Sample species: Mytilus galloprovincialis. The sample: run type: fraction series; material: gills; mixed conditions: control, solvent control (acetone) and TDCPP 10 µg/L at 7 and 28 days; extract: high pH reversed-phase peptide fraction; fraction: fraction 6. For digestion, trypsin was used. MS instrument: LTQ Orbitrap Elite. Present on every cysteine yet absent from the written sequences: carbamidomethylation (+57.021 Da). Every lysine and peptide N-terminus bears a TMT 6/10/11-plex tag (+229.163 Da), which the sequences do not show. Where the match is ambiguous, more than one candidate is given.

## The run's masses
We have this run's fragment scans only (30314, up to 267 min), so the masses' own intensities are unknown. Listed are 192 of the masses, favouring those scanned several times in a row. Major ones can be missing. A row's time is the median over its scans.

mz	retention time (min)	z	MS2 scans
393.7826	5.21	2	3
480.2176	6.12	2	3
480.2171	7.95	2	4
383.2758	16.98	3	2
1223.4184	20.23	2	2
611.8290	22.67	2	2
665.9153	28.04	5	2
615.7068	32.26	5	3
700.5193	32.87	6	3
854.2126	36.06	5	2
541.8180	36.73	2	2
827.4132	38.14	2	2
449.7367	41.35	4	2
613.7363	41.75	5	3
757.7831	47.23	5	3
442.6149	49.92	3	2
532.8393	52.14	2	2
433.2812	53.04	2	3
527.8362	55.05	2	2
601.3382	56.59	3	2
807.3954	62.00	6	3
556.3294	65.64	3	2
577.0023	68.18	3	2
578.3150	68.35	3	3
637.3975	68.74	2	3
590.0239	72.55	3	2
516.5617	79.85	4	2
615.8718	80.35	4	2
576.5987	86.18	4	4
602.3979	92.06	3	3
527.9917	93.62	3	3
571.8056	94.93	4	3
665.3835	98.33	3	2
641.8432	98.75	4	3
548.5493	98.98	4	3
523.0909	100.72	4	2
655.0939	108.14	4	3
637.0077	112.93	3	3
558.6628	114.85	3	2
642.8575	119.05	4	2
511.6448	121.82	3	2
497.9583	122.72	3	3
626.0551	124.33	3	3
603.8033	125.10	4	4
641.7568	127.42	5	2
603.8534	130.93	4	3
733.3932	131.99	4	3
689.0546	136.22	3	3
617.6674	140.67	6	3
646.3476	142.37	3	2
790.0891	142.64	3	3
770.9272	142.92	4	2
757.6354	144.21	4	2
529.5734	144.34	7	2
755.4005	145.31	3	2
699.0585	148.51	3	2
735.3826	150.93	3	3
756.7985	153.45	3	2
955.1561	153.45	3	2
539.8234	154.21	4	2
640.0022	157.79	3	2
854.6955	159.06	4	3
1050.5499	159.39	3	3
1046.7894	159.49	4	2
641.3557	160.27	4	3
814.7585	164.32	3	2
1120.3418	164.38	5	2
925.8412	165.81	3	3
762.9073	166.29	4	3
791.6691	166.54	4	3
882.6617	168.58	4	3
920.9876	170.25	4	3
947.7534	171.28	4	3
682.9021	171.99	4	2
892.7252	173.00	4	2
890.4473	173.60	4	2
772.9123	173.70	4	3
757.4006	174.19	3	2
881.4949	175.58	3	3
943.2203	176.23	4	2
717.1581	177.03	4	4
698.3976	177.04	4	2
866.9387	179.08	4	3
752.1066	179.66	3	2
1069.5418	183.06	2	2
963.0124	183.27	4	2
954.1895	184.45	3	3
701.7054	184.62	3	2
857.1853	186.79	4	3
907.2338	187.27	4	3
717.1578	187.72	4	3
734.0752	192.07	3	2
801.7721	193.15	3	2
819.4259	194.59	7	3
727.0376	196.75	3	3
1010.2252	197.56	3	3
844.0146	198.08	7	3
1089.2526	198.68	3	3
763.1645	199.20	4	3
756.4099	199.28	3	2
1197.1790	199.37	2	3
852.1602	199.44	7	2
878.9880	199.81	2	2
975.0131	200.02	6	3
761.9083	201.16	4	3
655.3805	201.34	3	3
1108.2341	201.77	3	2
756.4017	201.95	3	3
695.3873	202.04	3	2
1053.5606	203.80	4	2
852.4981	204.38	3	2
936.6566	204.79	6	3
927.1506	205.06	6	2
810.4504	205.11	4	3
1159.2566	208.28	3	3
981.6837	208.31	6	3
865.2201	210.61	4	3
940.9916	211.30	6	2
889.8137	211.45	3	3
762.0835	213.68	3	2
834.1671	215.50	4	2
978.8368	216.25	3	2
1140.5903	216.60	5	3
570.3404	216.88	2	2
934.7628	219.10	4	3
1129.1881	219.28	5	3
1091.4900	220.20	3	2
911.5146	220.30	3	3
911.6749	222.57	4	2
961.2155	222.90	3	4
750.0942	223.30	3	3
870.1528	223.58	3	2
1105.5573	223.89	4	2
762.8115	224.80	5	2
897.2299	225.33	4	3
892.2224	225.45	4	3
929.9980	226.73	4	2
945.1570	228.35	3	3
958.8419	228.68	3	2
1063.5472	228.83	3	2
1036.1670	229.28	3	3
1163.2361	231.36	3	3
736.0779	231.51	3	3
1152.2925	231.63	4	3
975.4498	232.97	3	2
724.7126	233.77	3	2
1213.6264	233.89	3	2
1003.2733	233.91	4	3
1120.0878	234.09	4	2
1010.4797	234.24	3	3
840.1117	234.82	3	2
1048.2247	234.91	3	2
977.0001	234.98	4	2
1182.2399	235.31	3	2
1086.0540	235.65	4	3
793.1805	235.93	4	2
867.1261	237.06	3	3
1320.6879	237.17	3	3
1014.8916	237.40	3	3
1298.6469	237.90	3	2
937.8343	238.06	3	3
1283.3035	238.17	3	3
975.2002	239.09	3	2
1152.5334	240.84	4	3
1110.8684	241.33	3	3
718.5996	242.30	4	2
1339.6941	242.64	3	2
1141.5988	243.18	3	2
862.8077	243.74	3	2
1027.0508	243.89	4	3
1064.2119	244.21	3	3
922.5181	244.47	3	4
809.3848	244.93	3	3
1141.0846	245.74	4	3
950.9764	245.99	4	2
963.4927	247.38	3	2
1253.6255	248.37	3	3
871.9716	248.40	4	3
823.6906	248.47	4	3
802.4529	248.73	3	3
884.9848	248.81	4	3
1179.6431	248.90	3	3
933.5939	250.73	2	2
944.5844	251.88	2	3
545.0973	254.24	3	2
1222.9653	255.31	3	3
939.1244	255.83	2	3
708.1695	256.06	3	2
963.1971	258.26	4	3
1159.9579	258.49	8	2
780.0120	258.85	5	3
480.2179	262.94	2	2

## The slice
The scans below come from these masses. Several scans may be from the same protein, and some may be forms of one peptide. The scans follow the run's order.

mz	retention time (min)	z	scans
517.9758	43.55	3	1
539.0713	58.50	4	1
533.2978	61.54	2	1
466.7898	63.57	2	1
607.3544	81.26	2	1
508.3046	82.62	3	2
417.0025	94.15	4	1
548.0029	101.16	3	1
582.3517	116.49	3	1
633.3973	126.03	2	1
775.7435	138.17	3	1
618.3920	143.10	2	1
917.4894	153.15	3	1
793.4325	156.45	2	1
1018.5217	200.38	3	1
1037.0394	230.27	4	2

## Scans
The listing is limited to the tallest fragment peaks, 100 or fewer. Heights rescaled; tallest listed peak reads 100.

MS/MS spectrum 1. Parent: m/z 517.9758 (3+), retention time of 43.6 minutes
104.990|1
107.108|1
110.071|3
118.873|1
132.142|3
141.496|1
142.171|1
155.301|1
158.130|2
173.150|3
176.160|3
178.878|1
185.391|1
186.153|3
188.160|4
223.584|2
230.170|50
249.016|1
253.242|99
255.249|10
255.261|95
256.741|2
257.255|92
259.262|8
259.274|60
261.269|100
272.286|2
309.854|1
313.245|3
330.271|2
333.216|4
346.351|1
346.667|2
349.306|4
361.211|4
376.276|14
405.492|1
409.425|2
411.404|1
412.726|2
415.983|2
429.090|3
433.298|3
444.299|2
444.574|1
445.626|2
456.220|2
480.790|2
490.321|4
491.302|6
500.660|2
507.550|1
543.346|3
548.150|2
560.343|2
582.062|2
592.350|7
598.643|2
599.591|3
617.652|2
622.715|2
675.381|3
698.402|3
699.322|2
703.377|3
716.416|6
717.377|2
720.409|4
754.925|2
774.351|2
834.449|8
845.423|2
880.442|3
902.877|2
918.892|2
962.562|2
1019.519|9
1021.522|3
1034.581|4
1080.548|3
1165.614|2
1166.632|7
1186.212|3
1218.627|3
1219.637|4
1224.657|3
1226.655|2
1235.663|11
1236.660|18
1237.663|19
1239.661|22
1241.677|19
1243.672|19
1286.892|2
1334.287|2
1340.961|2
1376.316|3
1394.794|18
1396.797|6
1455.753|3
Identified fragments:
  230.170 intact tag
  333.216 a1
  361.211 b1
  376.276 y1
  480.790 b4²⁺
  491.302 y2
  592.350 y3
  703.377 y4-NH3
  720.409 y4
  834.449 y5
Best candidate: MKNQTDK
Match probability: 90%
Protein: Tropomodulin (MGAL_10B039014, A0A8B6EPT1)

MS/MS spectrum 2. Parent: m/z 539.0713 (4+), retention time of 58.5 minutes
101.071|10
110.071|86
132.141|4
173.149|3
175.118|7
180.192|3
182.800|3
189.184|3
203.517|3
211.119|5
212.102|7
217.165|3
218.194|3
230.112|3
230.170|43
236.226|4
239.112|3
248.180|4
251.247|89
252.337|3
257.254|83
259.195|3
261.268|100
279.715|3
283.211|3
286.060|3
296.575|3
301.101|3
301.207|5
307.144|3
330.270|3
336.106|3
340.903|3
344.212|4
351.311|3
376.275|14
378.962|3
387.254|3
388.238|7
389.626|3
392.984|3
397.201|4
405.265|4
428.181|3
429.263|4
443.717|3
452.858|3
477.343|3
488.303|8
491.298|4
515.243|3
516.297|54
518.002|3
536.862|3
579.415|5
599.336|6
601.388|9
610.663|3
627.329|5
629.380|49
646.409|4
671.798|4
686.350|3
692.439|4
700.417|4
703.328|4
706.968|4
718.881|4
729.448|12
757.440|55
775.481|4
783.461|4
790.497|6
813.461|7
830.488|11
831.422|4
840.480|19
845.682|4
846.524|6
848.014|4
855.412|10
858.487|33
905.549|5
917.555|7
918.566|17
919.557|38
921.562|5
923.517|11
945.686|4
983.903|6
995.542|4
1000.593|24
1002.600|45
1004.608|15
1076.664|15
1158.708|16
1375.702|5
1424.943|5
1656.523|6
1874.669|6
Identified fragments:
  101.071 immonium Q
  110.071 immonium H
  230.170 intact tag
  259.195 a1
  376.275 y1
  388.238 b2
  488.303 a3
  516.297 b3
  601.388 a4
  629.380 b4
  729.448 a5
  757.440 b5
  830.488 a6
  840.480 b6-H2O
  858.487 b6
  995.542 b7
Best candidate: GTQLQTHPNVDKK
Match probability: 95%
Protein: Coatomer subunit delta (MGAL_10B042941, A0A8B6E248)

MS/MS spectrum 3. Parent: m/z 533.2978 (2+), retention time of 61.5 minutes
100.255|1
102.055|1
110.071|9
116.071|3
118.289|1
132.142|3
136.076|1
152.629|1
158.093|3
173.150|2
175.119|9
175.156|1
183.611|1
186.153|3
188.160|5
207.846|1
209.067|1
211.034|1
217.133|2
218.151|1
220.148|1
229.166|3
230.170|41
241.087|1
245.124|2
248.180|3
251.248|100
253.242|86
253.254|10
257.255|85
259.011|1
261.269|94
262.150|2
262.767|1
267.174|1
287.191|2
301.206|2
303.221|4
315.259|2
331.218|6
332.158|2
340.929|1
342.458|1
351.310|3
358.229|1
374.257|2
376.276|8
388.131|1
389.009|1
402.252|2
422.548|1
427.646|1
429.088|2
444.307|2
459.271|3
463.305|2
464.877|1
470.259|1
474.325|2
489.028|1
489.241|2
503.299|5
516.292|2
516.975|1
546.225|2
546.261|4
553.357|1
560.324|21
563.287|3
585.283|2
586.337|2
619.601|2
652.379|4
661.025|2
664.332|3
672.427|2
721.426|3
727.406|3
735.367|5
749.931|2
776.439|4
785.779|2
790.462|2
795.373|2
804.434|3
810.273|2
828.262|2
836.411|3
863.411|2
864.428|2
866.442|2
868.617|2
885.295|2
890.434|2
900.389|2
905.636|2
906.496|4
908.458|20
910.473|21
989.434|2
Identified fragments:
  158.093 y1-NH3
  175.119 y1
  230.170 intact tag
  245.124 y2-NH3
  262.150 y2
  303.221 a1
  331.218 b1
  374.257 a2
  402.252 b2
  489.241 y4-NH3
  503.299 b3
  546.261 y5-NH3
  560.324 b4
  563.287 y5
  664.332 y6
  735.367 y7
  776.439 a6
  804.434 b6
Best candidate: TATGPFSR
Match probability: 90%
Protein: Tropomodulin (MGAL_10B039014, A0A8B6EPT1)

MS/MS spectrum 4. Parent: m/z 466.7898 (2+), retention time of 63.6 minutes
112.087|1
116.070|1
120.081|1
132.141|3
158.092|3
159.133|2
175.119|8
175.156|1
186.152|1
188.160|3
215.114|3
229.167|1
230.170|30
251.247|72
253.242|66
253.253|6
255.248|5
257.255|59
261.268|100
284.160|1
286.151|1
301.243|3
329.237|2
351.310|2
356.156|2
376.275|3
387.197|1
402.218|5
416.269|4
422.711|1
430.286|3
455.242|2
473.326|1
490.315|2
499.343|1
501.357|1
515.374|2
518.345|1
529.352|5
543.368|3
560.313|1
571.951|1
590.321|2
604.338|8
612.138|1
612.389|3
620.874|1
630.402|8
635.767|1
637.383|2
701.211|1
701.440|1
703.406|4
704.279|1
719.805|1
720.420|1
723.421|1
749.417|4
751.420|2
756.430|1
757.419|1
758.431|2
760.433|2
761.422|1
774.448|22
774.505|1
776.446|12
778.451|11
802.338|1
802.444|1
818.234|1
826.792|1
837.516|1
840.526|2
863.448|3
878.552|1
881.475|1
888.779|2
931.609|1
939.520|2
Identified fragments:
  112.087 immonium R-NH3
  158.092 y1-NH3
  175.119 y1
  215.114 y2-NH3
  230.170 intact tag
  286.151 y3-NH3
  301.243 a1
  329.237 b1
  387.197 y4-NH3
  416.269 b2
  501.357 a3
  529.352 b3
  604.338 y6
  612.389 b4-H2O
  630.402 b4
  701.440 b5
Best candidate: VSLTAGR
Match probability: 90%
Protein: Coatomer subunit delta (MGAL_10B042941, A0A8B6E248)

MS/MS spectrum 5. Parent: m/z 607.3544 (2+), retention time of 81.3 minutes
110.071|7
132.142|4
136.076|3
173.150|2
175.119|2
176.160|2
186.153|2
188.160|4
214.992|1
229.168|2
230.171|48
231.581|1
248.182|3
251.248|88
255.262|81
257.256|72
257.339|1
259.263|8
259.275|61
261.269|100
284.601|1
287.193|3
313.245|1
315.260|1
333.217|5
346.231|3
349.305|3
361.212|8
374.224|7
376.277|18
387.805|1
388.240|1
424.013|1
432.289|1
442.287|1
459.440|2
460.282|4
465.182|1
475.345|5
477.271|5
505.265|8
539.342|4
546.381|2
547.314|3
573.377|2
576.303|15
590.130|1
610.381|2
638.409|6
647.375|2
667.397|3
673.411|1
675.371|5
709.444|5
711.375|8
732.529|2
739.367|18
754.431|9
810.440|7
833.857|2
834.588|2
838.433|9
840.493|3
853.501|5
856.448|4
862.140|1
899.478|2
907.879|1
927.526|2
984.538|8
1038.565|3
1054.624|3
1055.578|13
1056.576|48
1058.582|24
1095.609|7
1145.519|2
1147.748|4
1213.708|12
Identified fragments:
  136.076 immonium Y
  230.171 intact tag
  333.217 a1
  361.212 b1
  376.277 y1
  432.289 a2
  460.282 b2
  539.342 y2
  547.314 b3
  610.381 y3
  647.375 a5
  667.397 y4
  675.371 b5
  754.431 y5
  810.440 a6
  838.433 b6
  853.501 y6
  1213.708 prec
Best candidate: MVSGAYK
Match probability: 90%
Protein: methylmalonyl-CoA mutase (MGAL_10B076692, A0A8B6HIH7)

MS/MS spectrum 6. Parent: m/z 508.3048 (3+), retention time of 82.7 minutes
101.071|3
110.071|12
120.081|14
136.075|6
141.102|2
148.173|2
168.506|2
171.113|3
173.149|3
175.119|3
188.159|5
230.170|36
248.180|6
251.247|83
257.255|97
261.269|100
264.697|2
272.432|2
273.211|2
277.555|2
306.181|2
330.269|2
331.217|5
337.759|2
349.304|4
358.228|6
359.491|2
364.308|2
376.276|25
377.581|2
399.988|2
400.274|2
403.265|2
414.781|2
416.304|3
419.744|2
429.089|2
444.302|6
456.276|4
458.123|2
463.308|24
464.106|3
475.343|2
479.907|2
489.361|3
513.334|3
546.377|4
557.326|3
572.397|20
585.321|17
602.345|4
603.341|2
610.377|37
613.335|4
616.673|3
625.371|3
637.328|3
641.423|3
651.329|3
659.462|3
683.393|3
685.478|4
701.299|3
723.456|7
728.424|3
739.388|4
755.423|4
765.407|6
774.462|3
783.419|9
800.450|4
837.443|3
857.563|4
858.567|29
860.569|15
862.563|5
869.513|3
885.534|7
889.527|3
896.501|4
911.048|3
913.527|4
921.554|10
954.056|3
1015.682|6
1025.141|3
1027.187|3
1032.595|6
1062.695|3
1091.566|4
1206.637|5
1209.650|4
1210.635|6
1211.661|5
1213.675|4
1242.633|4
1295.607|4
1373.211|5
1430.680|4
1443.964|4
Identified fragments:
  120.081 immonium F
  230.170 intact tag
  376.276 y1
  456.276 b2-NH3
  463.308 y2
  585.321 b3-NH3
  602.345 b3
  610.377 y3
  723.456 y4
  783.419 b5-NH3
  800.450 b5
  885.534 a6
  896.501 b6-NH3
  913.527 b6
  921.554 y6
  1032.595 y7-H2O
Best candidate: SREPTIFSK
Match probability: 99%
Protein: Histidine triad (HIT) family protein (MGAL_10B021571, A0A8B6C2G1)

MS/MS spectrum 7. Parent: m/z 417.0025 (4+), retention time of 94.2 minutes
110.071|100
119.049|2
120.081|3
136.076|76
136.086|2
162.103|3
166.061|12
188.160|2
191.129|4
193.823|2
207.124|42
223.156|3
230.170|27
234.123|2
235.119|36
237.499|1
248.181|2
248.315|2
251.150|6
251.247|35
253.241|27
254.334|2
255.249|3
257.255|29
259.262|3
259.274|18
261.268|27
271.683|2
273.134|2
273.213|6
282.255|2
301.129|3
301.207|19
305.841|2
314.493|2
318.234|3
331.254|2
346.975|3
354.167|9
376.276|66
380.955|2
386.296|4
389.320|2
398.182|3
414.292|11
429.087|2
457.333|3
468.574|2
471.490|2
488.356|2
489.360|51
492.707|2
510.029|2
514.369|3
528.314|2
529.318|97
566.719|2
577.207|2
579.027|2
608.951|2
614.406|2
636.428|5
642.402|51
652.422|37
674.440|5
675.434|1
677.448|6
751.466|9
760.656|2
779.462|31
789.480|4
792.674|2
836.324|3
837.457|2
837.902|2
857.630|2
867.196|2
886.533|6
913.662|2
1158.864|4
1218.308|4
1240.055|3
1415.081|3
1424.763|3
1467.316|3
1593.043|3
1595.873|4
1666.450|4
Identified fragments:
  110.071 immonium H
  136.076 immonium Y
  207.124 internal HP-CO
  223.156 internal LH-CO
  230.170 intact tag
  235.119 internal HP
  251.150 internal LH
  273.134 internal HY-CO
  273.213 a1
  301.129 internal HY
  301.207 b1
  376.276 y1
  386.296 a2
  398.182 internal PHY
  414.292 b2
  489.360 y2
  529.318 b3
  614.406 a4
  642.402 b4
  652.422 y3
  751.466 a5
  779.462 b5
  789.480 y4
  886.533 y5
Best candidate: AIDLHPHYLK
Match probability: 99%
Protein: Tetratricopeptide repeat protein 1 (MGAL_10B065213, A0A8B6CXF5)

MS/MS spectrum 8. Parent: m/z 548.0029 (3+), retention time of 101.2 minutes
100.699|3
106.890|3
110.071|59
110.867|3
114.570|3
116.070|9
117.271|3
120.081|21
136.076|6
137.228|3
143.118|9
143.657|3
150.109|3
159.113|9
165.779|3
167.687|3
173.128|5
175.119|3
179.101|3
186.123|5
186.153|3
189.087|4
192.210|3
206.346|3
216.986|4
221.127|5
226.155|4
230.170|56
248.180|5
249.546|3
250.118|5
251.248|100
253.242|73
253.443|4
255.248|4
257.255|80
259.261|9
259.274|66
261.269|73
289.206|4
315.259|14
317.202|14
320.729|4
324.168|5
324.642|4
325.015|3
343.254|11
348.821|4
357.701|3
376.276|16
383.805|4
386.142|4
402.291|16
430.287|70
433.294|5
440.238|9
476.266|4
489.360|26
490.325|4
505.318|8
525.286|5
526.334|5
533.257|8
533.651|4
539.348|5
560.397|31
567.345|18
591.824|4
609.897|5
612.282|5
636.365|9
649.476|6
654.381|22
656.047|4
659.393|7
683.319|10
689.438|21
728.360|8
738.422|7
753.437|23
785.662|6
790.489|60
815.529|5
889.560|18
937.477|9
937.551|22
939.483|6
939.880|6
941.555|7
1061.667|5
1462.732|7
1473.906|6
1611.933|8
Identified fragments:
  110.071 immonium H
  230.170 intact tag
  289.206 a1
  317.202 b1
  324.168 internal HSV
  402.291 a2
  430.287 b2
  489.360 y2
  539.348 a3
  560.397 y3
  567.345 b3
  636.365 b4-H2O
  654.381 b4
  659.393 internal TEAK
  689.438 y4
  790.489 y5
  889.560 y6
Best candidate: SIHSVVTEAKL
Match probability: 99%
Protein: aspartate transaminase (MGAL_10B042773, A0A8B6GLQ5)

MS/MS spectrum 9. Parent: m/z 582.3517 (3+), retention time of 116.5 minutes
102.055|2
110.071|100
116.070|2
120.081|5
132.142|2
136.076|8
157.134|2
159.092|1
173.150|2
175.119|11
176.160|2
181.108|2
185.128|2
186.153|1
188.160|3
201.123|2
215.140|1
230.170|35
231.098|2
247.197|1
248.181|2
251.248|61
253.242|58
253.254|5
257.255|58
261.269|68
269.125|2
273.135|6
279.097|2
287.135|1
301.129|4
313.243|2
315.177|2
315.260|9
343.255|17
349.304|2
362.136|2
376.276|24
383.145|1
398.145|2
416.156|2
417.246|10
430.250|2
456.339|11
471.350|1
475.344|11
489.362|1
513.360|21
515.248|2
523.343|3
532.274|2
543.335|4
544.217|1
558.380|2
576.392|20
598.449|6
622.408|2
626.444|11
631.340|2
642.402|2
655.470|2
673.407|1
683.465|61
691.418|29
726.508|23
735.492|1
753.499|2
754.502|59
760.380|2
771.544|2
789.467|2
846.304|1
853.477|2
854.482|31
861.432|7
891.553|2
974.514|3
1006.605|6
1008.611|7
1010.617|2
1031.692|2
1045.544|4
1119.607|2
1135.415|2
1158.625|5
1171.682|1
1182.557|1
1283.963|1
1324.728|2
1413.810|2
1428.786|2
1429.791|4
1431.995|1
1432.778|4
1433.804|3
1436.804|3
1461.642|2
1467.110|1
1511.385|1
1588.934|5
Identified fragments:
  110.071 immonium H
  136.076 immonium Y
  201.123 internal TV
  230.170 intact tag
  273.135 internal HY-CO
  279.097 internal YD
  301.129 internal HY
  315.260 a1
  343.255 b1
  376.276 y1
  416.156 internal HYD
  456.339 b2
  475.344 y2
  513.360 b3
  558.380 y3-H2O
  576.392 y3
  598.449 a4
  626.444 b4
  655.470 a5
  673.407 y4-H2O
  683.465 b5
  691.418 y4
  726.508 a6
  754.502 b6
  854.482 y5
  974.514 y6-NH3
  1045.544 y7-NH3
  1119.607 y8
Best candidate: IIGLGAHYDTVK
Match probability: 99%
Protein: Peptidase M28 domain-containing protein (MGAL_10B066690, A0A8B6DKE7)

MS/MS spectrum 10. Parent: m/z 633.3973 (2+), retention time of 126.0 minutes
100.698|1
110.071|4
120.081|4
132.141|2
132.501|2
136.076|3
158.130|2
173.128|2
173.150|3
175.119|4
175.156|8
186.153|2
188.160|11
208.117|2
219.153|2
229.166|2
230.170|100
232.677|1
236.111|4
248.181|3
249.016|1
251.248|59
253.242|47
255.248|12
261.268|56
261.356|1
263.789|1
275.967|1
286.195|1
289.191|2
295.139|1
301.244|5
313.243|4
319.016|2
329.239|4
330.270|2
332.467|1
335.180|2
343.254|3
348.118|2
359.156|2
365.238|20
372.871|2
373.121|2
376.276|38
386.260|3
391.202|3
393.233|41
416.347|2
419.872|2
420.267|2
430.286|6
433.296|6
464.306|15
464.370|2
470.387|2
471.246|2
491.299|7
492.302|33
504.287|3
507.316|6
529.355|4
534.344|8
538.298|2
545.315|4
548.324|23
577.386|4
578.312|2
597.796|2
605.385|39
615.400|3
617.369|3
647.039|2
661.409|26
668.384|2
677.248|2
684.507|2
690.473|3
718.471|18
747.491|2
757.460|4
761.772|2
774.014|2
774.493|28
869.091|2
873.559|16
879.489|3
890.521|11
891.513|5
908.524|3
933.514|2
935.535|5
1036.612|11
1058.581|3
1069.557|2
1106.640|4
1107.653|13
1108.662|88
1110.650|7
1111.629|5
Identified fragments:
  136.076 immonium Y
  230.170 intact tag
  301.244 a1
  329.239 b1
  376.276 y1
  433.296 y2
  464.306 a2
  492.302 b2
  548.324 y3
  577.386 a3
  605.385 b3
  661.409 y4
  690.473 a4
  718.471 b4
  757.460 y5-NH3
  774.493 y5
  890.521 b6
Best candidate: VYLIDGK
Match probability: 40%
Also possible: VYILDGK (40%)
Leucine and isoleucine cannot be told apart here.
Protein: Regulating synaptic membrane exocytosis protein 2 (MGAL_10B087995, A0A8B6CZS9), if the peptide is right

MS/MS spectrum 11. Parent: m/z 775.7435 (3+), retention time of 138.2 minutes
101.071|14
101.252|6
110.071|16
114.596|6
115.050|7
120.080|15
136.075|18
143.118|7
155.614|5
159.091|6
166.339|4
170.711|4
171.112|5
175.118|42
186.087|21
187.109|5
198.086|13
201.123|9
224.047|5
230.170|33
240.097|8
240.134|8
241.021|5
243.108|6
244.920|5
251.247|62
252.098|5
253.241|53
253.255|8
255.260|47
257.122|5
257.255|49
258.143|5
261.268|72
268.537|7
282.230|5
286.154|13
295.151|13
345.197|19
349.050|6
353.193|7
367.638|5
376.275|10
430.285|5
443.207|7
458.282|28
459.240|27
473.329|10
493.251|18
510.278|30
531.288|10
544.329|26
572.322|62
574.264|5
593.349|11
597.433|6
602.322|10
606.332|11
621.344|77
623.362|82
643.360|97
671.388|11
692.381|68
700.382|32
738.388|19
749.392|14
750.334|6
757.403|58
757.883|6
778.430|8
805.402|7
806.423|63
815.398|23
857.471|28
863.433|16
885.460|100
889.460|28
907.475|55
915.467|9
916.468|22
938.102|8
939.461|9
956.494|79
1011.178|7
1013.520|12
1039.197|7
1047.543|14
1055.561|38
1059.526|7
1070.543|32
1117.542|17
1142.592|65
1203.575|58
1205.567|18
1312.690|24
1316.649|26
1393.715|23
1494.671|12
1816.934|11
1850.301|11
Identified fragments:
  101.071 immonium Q
  110.071 immonium H
  115.050 internal GG
  120.080 immonium F
  143.118 internal GL-CO
  171.112 internal GL
  175.118 y1
  186.087 internal GQ
  187.109 internal SV
  201.123 internal LS
  230.170 intact tag
  240.134 internal GLS-H2O
  243.108 internal GGQ
  257.122 internal QQ
  258.143 internal GLS
  295.151 y2-NH3
  345.197 b1
  459.240 b2
  493.251 y4-NH3
  510.278 y4
  544.329 a3
  572.322 b3
  606.332 y5-NH3
  623.362 y5
  643.360 b4
  700.382 b5
  738.388 y6
  757.403 b6
  857.471 a7
  885.460 b7
  939.461 y8-NH3
  956.494 y8
  1013.520 b8
  1055.561 y9
  1070.543 b9
  1142.592 y10
  1312.690 y12
Best candidate: DNIAGGQQGLSVAFDLPTHR
Match probability: 99%
Protein: methylmalonyl-CoA mutase (MGAL_10B076692, A0A8B6HIH7)

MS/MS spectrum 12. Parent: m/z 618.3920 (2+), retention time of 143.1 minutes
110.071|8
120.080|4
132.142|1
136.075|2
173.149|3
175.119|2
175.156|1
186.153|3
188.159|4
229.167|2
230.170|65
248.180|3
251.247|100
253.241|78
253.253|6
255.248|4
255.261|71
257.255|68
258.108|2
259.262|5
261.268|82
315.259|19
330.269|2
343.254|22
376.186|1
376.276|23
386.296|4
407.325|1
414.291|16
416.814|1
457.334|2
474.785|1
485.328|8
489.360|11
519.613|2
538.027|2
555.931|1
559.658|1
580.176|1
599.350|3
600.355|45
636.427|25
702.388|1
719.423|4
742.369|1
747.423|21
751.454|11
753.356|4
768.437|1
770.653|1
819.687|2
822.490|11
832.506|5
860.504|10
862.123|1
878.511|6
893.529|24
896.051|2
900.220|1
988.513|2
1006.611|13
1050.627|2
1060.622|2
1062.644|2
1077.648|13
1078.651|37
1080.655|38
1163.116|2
Identified fragments:
  120.080 immonium F
  230.170 intact tag
  258.108 internal AAD
  315.259 a1
  343.254 b1
  376.186 internal DFL
  376.276 y1
  386.296 a2
  414.291 b2
  457.334 a3
  485.328 b3
  489.360 y2
  600.355 b4
  636.427 y3
  747.423 b5
  751.454 y4
  822.490 y5
  832.506 a6
  860.504 b6
  893.529 y6
Best candidate: LAADFLK
Match probability: 99%
Protein: aspartate transaminase (MGAL_10B042773, A0A8B6GLQ5)

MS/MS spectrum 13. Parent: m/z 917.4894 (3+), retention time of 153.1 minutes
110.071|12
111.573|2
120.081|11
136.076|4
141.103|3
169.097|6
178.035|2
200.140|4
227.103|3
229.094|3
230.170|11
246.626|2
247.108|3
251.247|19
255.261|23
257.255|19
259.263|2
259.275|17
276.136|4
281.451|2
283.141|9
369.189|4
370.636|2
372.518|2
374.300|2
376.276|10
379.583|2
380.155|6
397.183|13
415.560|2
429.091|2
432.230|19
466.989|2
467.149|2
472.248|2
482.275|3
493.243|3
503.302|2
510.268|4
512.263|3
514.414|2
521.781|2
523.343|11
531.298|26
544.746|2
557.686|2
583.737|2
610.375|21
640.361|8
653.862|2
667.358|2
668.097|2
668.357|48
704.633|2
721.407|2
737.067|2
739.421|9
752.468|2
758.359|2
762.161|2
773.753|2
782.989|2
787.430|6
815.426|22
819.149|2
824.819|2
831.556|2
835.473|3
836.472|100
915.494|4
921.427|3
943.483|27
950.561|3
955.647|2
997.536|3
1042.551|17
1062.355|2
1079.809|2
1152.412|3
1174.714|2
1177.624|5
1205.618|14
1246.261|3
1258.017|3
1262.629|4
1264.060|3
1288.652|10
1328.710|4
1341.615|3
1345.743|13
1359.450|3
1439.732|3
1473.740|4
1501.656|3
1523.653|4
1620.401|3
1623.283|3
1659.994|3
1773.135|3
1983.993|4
Identified fragments:
  110.071 immonium H
  120.081 immonium F
  136.076 immonium Y
  141.103 internal PA-CO
  169.097 internal PA
  227.103 internal PE
  229.094 internal NN
  230.170 intact tag
  276.136 internal FQ
  283.141 internal PAN
  376.276 y1
  397.183 internal PANN
  432.230 b2
  472.248 b6²⁺
  503.302 a3
  510.268 internal PANNL
  512.263 internal VHFQ
  521.781 b7²⁺
  523.343 y2
  531.298 b3
  610.375 y3
  640.361 a4
  668.357 b4
  721.407 y4-H2O
  739.421 y4
  773.753 y18³⁺
  787.430 a5
  815.426 b5
  836.472 y5
  915.494 a6
  943.483 b6
  1042.551 b7
  1177.624 a8
  1205.618 b8
  1288.652 b9-H2O
  1328.710 y10-NH3
  1345.743 y10
Best candidate: SDVHFQVYTVPANNLPESFK
Match probability: 99%
Protein: CLIC N-terminal domain-containing protein (MGAL_10B092320A, A0A8B6C045)

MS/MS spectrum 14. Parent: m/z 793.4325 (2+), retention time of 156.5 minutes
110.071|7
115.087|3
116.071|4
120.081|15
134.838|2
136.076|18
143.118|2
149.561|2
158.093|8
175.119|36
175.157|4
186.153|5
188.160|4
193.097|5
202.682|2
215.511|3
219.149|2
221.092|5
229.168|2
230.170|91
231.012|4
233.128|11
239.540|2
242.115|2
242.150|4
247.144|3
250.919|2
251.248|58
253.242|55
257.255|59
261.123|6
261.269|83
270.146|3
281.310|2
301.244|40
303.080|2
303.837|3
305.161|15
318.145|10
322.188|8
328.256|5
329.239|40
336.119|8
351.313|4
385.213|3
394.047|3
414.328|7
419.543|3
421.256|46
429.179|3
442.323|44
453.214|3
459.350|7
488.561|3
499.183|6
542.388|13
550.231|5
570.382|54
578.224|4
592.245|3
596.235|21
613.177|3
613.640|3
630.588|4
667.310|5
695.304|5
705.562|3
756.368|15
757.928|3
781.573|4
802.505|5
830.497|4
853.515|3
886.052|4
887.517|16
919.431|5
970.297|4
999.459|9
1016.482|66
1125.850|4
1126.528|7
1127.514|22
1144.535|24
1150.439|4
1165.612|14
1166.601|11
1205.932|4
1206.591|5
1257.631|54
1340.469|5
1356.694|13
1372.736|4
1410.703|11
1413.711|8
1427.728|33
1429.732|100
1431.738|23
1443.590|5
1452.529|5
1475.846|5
Identified fragments:
  120.081 immonium F
  136.076 immonium Y
  158.093 y1-NH3
  175.119 y1
  193.097 internal YG-CO
  219.149 internal VF-CO
  221.092 internal YG
  230.170 intact tag
  233.128 internal PY-CO
  242.150 internal LQ
  247.144 internal VF
  261.123 internal PY
  301.244 a1
  305.161 y2-NH3
  318.145 internal PYG
  322.188 y2
  329.239 b1
  336.119 internal GYD
  414.328 a2
  421.256 y3
  442.323 b2
  499.183 internal YGYD
  542.388 a3
  570.382 b3
  596.235 internal PYGYD
  695.304 internal PYGYDV
  756.368 y6
  802.505 a5
  830.497 b5
  887.517 b6
  919.431 y7
  999.459 y8-NH3
  1016.482 y8
  1126.528 y9-H2O
  1127.514 y9-NH3
  1144.535 y9
  1165.612 b8
  1257.631 y10
Best candidate: VLQPYGYDVFR
Match probability: 99%
Protein: Uncharacterized protein (MGAL_10B002803, A0A8B6FW63)

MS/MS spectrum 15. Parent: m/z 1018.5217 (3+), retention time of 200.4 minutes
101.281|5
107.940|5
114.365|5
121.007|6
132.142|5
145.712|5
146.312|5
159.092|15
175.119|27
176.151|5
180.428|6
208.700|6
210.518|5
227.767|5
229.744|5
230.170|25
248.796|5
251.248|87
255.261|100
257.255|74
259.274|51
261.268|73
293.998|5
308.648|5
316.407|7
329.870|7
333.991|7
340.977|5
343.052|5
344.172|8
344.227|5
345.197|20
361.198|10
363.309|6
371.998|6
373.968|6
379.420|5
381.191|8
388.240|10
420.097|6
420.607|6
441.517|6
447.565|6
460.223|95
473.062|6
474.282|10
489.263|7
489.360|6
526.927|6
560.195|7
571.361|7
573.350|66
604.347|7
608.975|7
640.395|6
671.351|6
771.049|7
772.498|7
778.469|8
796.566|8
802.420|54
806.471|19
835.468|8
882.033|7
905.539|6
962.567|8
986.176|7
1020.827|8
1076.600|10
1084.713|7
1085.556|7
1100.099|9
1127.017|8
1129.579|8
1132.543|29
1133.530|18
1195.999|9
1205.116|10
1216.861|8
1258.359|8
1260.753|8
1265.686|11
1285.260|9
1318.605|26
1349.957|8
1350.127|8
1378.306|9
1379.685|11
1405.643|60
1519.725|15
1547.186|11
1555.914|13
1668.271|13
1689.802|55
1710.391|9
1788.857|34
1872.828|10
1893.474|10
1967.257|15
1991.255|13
Identified fragments:
  159.092 immonium W
  175.119 y1
  230.170 intact tag
  344.172 y2-NH3
  345.197 b1
  361.198 y2
  460.223 b2
  474.282 y3
  573.350 y4
  671.351 y5-NH3
  802.420 y6
  806.471 internal PGKFF
  905.539 internal PGKFFV
  1132.543 y9
  1265.686 b7
  1318.605 y10
  1405.643 y11
  1689.802 y14
  1788.857 y15
Best candidate: DDPGKFFVGNLSWNTDNDVLWR
Match probability: 99%
Protein: RNA-binding protein Musashi (MGAL_10B036119, A0A8B6D2Y9)

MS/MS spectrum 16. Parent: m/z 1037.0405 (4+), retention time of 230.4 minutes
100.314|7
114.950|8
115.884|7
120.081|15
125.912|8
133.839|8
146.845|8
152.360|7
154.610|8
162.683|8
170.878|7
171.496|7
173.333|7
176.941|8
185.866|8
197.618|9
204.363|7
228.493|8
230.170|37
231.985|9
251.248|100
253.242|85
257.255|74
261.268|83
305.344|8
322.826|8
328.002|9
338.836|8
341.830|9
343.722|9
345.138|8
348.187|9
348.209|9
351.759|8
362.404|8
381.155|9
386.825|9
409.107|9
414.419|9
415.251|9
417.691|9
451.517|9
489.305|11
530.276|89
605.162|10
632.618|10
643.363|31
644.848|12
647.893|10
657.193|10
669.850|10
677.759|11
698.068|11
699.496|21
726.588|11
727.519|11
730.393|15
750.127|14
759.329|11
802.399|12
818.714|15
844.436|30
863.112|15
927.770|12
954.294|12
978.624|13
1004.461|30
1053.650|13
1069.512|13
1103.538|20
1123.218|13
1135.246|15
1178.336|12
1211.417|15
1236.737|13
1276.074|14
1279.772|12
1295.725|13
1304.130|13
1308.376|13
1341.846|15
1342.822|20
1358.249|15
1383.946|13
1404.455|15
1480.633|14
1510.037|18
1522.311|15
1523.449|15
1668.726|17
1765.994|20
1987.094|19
Identified fragments:
  120.081 immonium F
  230.170 intact tag
  415.251 b2
  530.276 b3
  643.363 b4
  699.496 y4
  730.393 b5
  844.436 b6
  1004.461 b7
  1103.538 b8
  1341.846 y10
  1480.633 b11
Best candidate: GQDISNCVFDDADEVEKFFESVNVSRPLLK
Match probability: 90%
Protein: CLIC N-terminal domain-containing protein (MGAL_10B092320A, A0A8B6C045)

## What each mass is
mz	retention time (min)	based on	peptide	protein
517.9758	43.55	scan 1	MKNQTDK	Tropomodulin (A0A8B6EPT1)
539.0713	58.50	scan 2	GTQLQTHPNVDKK	Coatomer subunit delta (A0A8B6E248)
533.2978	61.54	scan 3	TATGPFSR	Tropomodulin (A0A8B6EPT1)
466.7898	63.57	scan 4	VSLTAGR	Coatomer subunit delta (A0A8B6E248)
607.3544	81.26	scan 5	MVSGAYK	methylmalonyl-CoA mutase (A0A8B6HIH7)
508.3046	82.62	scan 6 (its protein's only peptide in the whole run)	SREPTIFSK	Histidine triad (HIT) family protein (A0A8B6C2G1) (rests on one peptide)
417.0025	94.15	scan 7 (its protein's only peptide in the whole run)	AIDLHPHYLK	Tetratricopeptide repeat protein 1 (A0A8B6CXF5) (rests on one peptide)
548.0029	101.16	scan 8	SIHSVVTEAKL	aspartate transaminase (A0A8B6GLQ5)
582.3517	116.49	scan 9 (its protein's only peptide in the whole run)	IIGLGAHYDTVK	Peptidase M28 domain-containing protein (A0A8B6DKE7) (rests on one peptide)
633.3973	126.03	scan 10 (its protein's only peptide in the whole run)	VYLIDGK (only a guess)	Regulating synaptic membrane exocytosis protein 2 (A0A8B6CZS9), if the peptide is right (rests on one peptide)
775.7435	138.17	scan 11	DNIAGGQQGLSVAFDLPTHR	methylmalonyl-CoA mutase (A0A8B6HIH7)
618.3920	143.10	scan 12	LAADFLK	aspartate transaminase (A0A8B6GLQ5)
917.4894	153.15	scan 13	SDVHFQVYTVPANNLPESFK	CLIC N-terminal domain-containing protein (A0A8B6C045)
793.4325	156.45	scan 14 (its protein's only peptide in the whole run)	VLQPYGYDVFR	Uncharacterized protein (A0A8B6FW63) (rests on one peptide)
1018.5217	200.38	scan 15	DDPGKFFVGNLSWNTDNDVLWR	RNA-binding protein Musashi (A0A8B6D2Y9)
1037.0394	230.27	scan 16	GQDISNCVFDDADEVEKFFESVNVSRPLLK	CLIC N-terminal domain-containing protein (A0A8B6C045)

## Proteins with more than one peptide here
- Scans 1 and 3: 2 peptides of Tropomodulin (MGAL_10B039014, A0A8B6EPT1). These scans cover residues 57-71 of its 357 residues.
- Scans 2 and 4: 2 peptides of Coatomer subunit delta (MGAL_10B042941, A0A8B6E248). These scans cover residues 302-308 and 344-356 of its 531 residues.
- Scans 5 and 11: 2 peptides of methylmalonyl-CoA mutase (MGAL_10B076692, A0A8B6HIH7). These scans cover residues 120-139 and 577-583 of its 746 residues.
- Scans 8 and 12: 2 peptides of aspartate transaminase (MGAL_10B042773, A0A8B6GLQ5). These scans cover residues 113-119 and 398-408 of its 408 residues.
- Scans 13 and 16: 2 peptides of CLIC N-terminal domain-containing protein (MGAL_10B092320A, A0A8B6C045). These scans cover residues 52-71 and 92-121 of its 278 residues.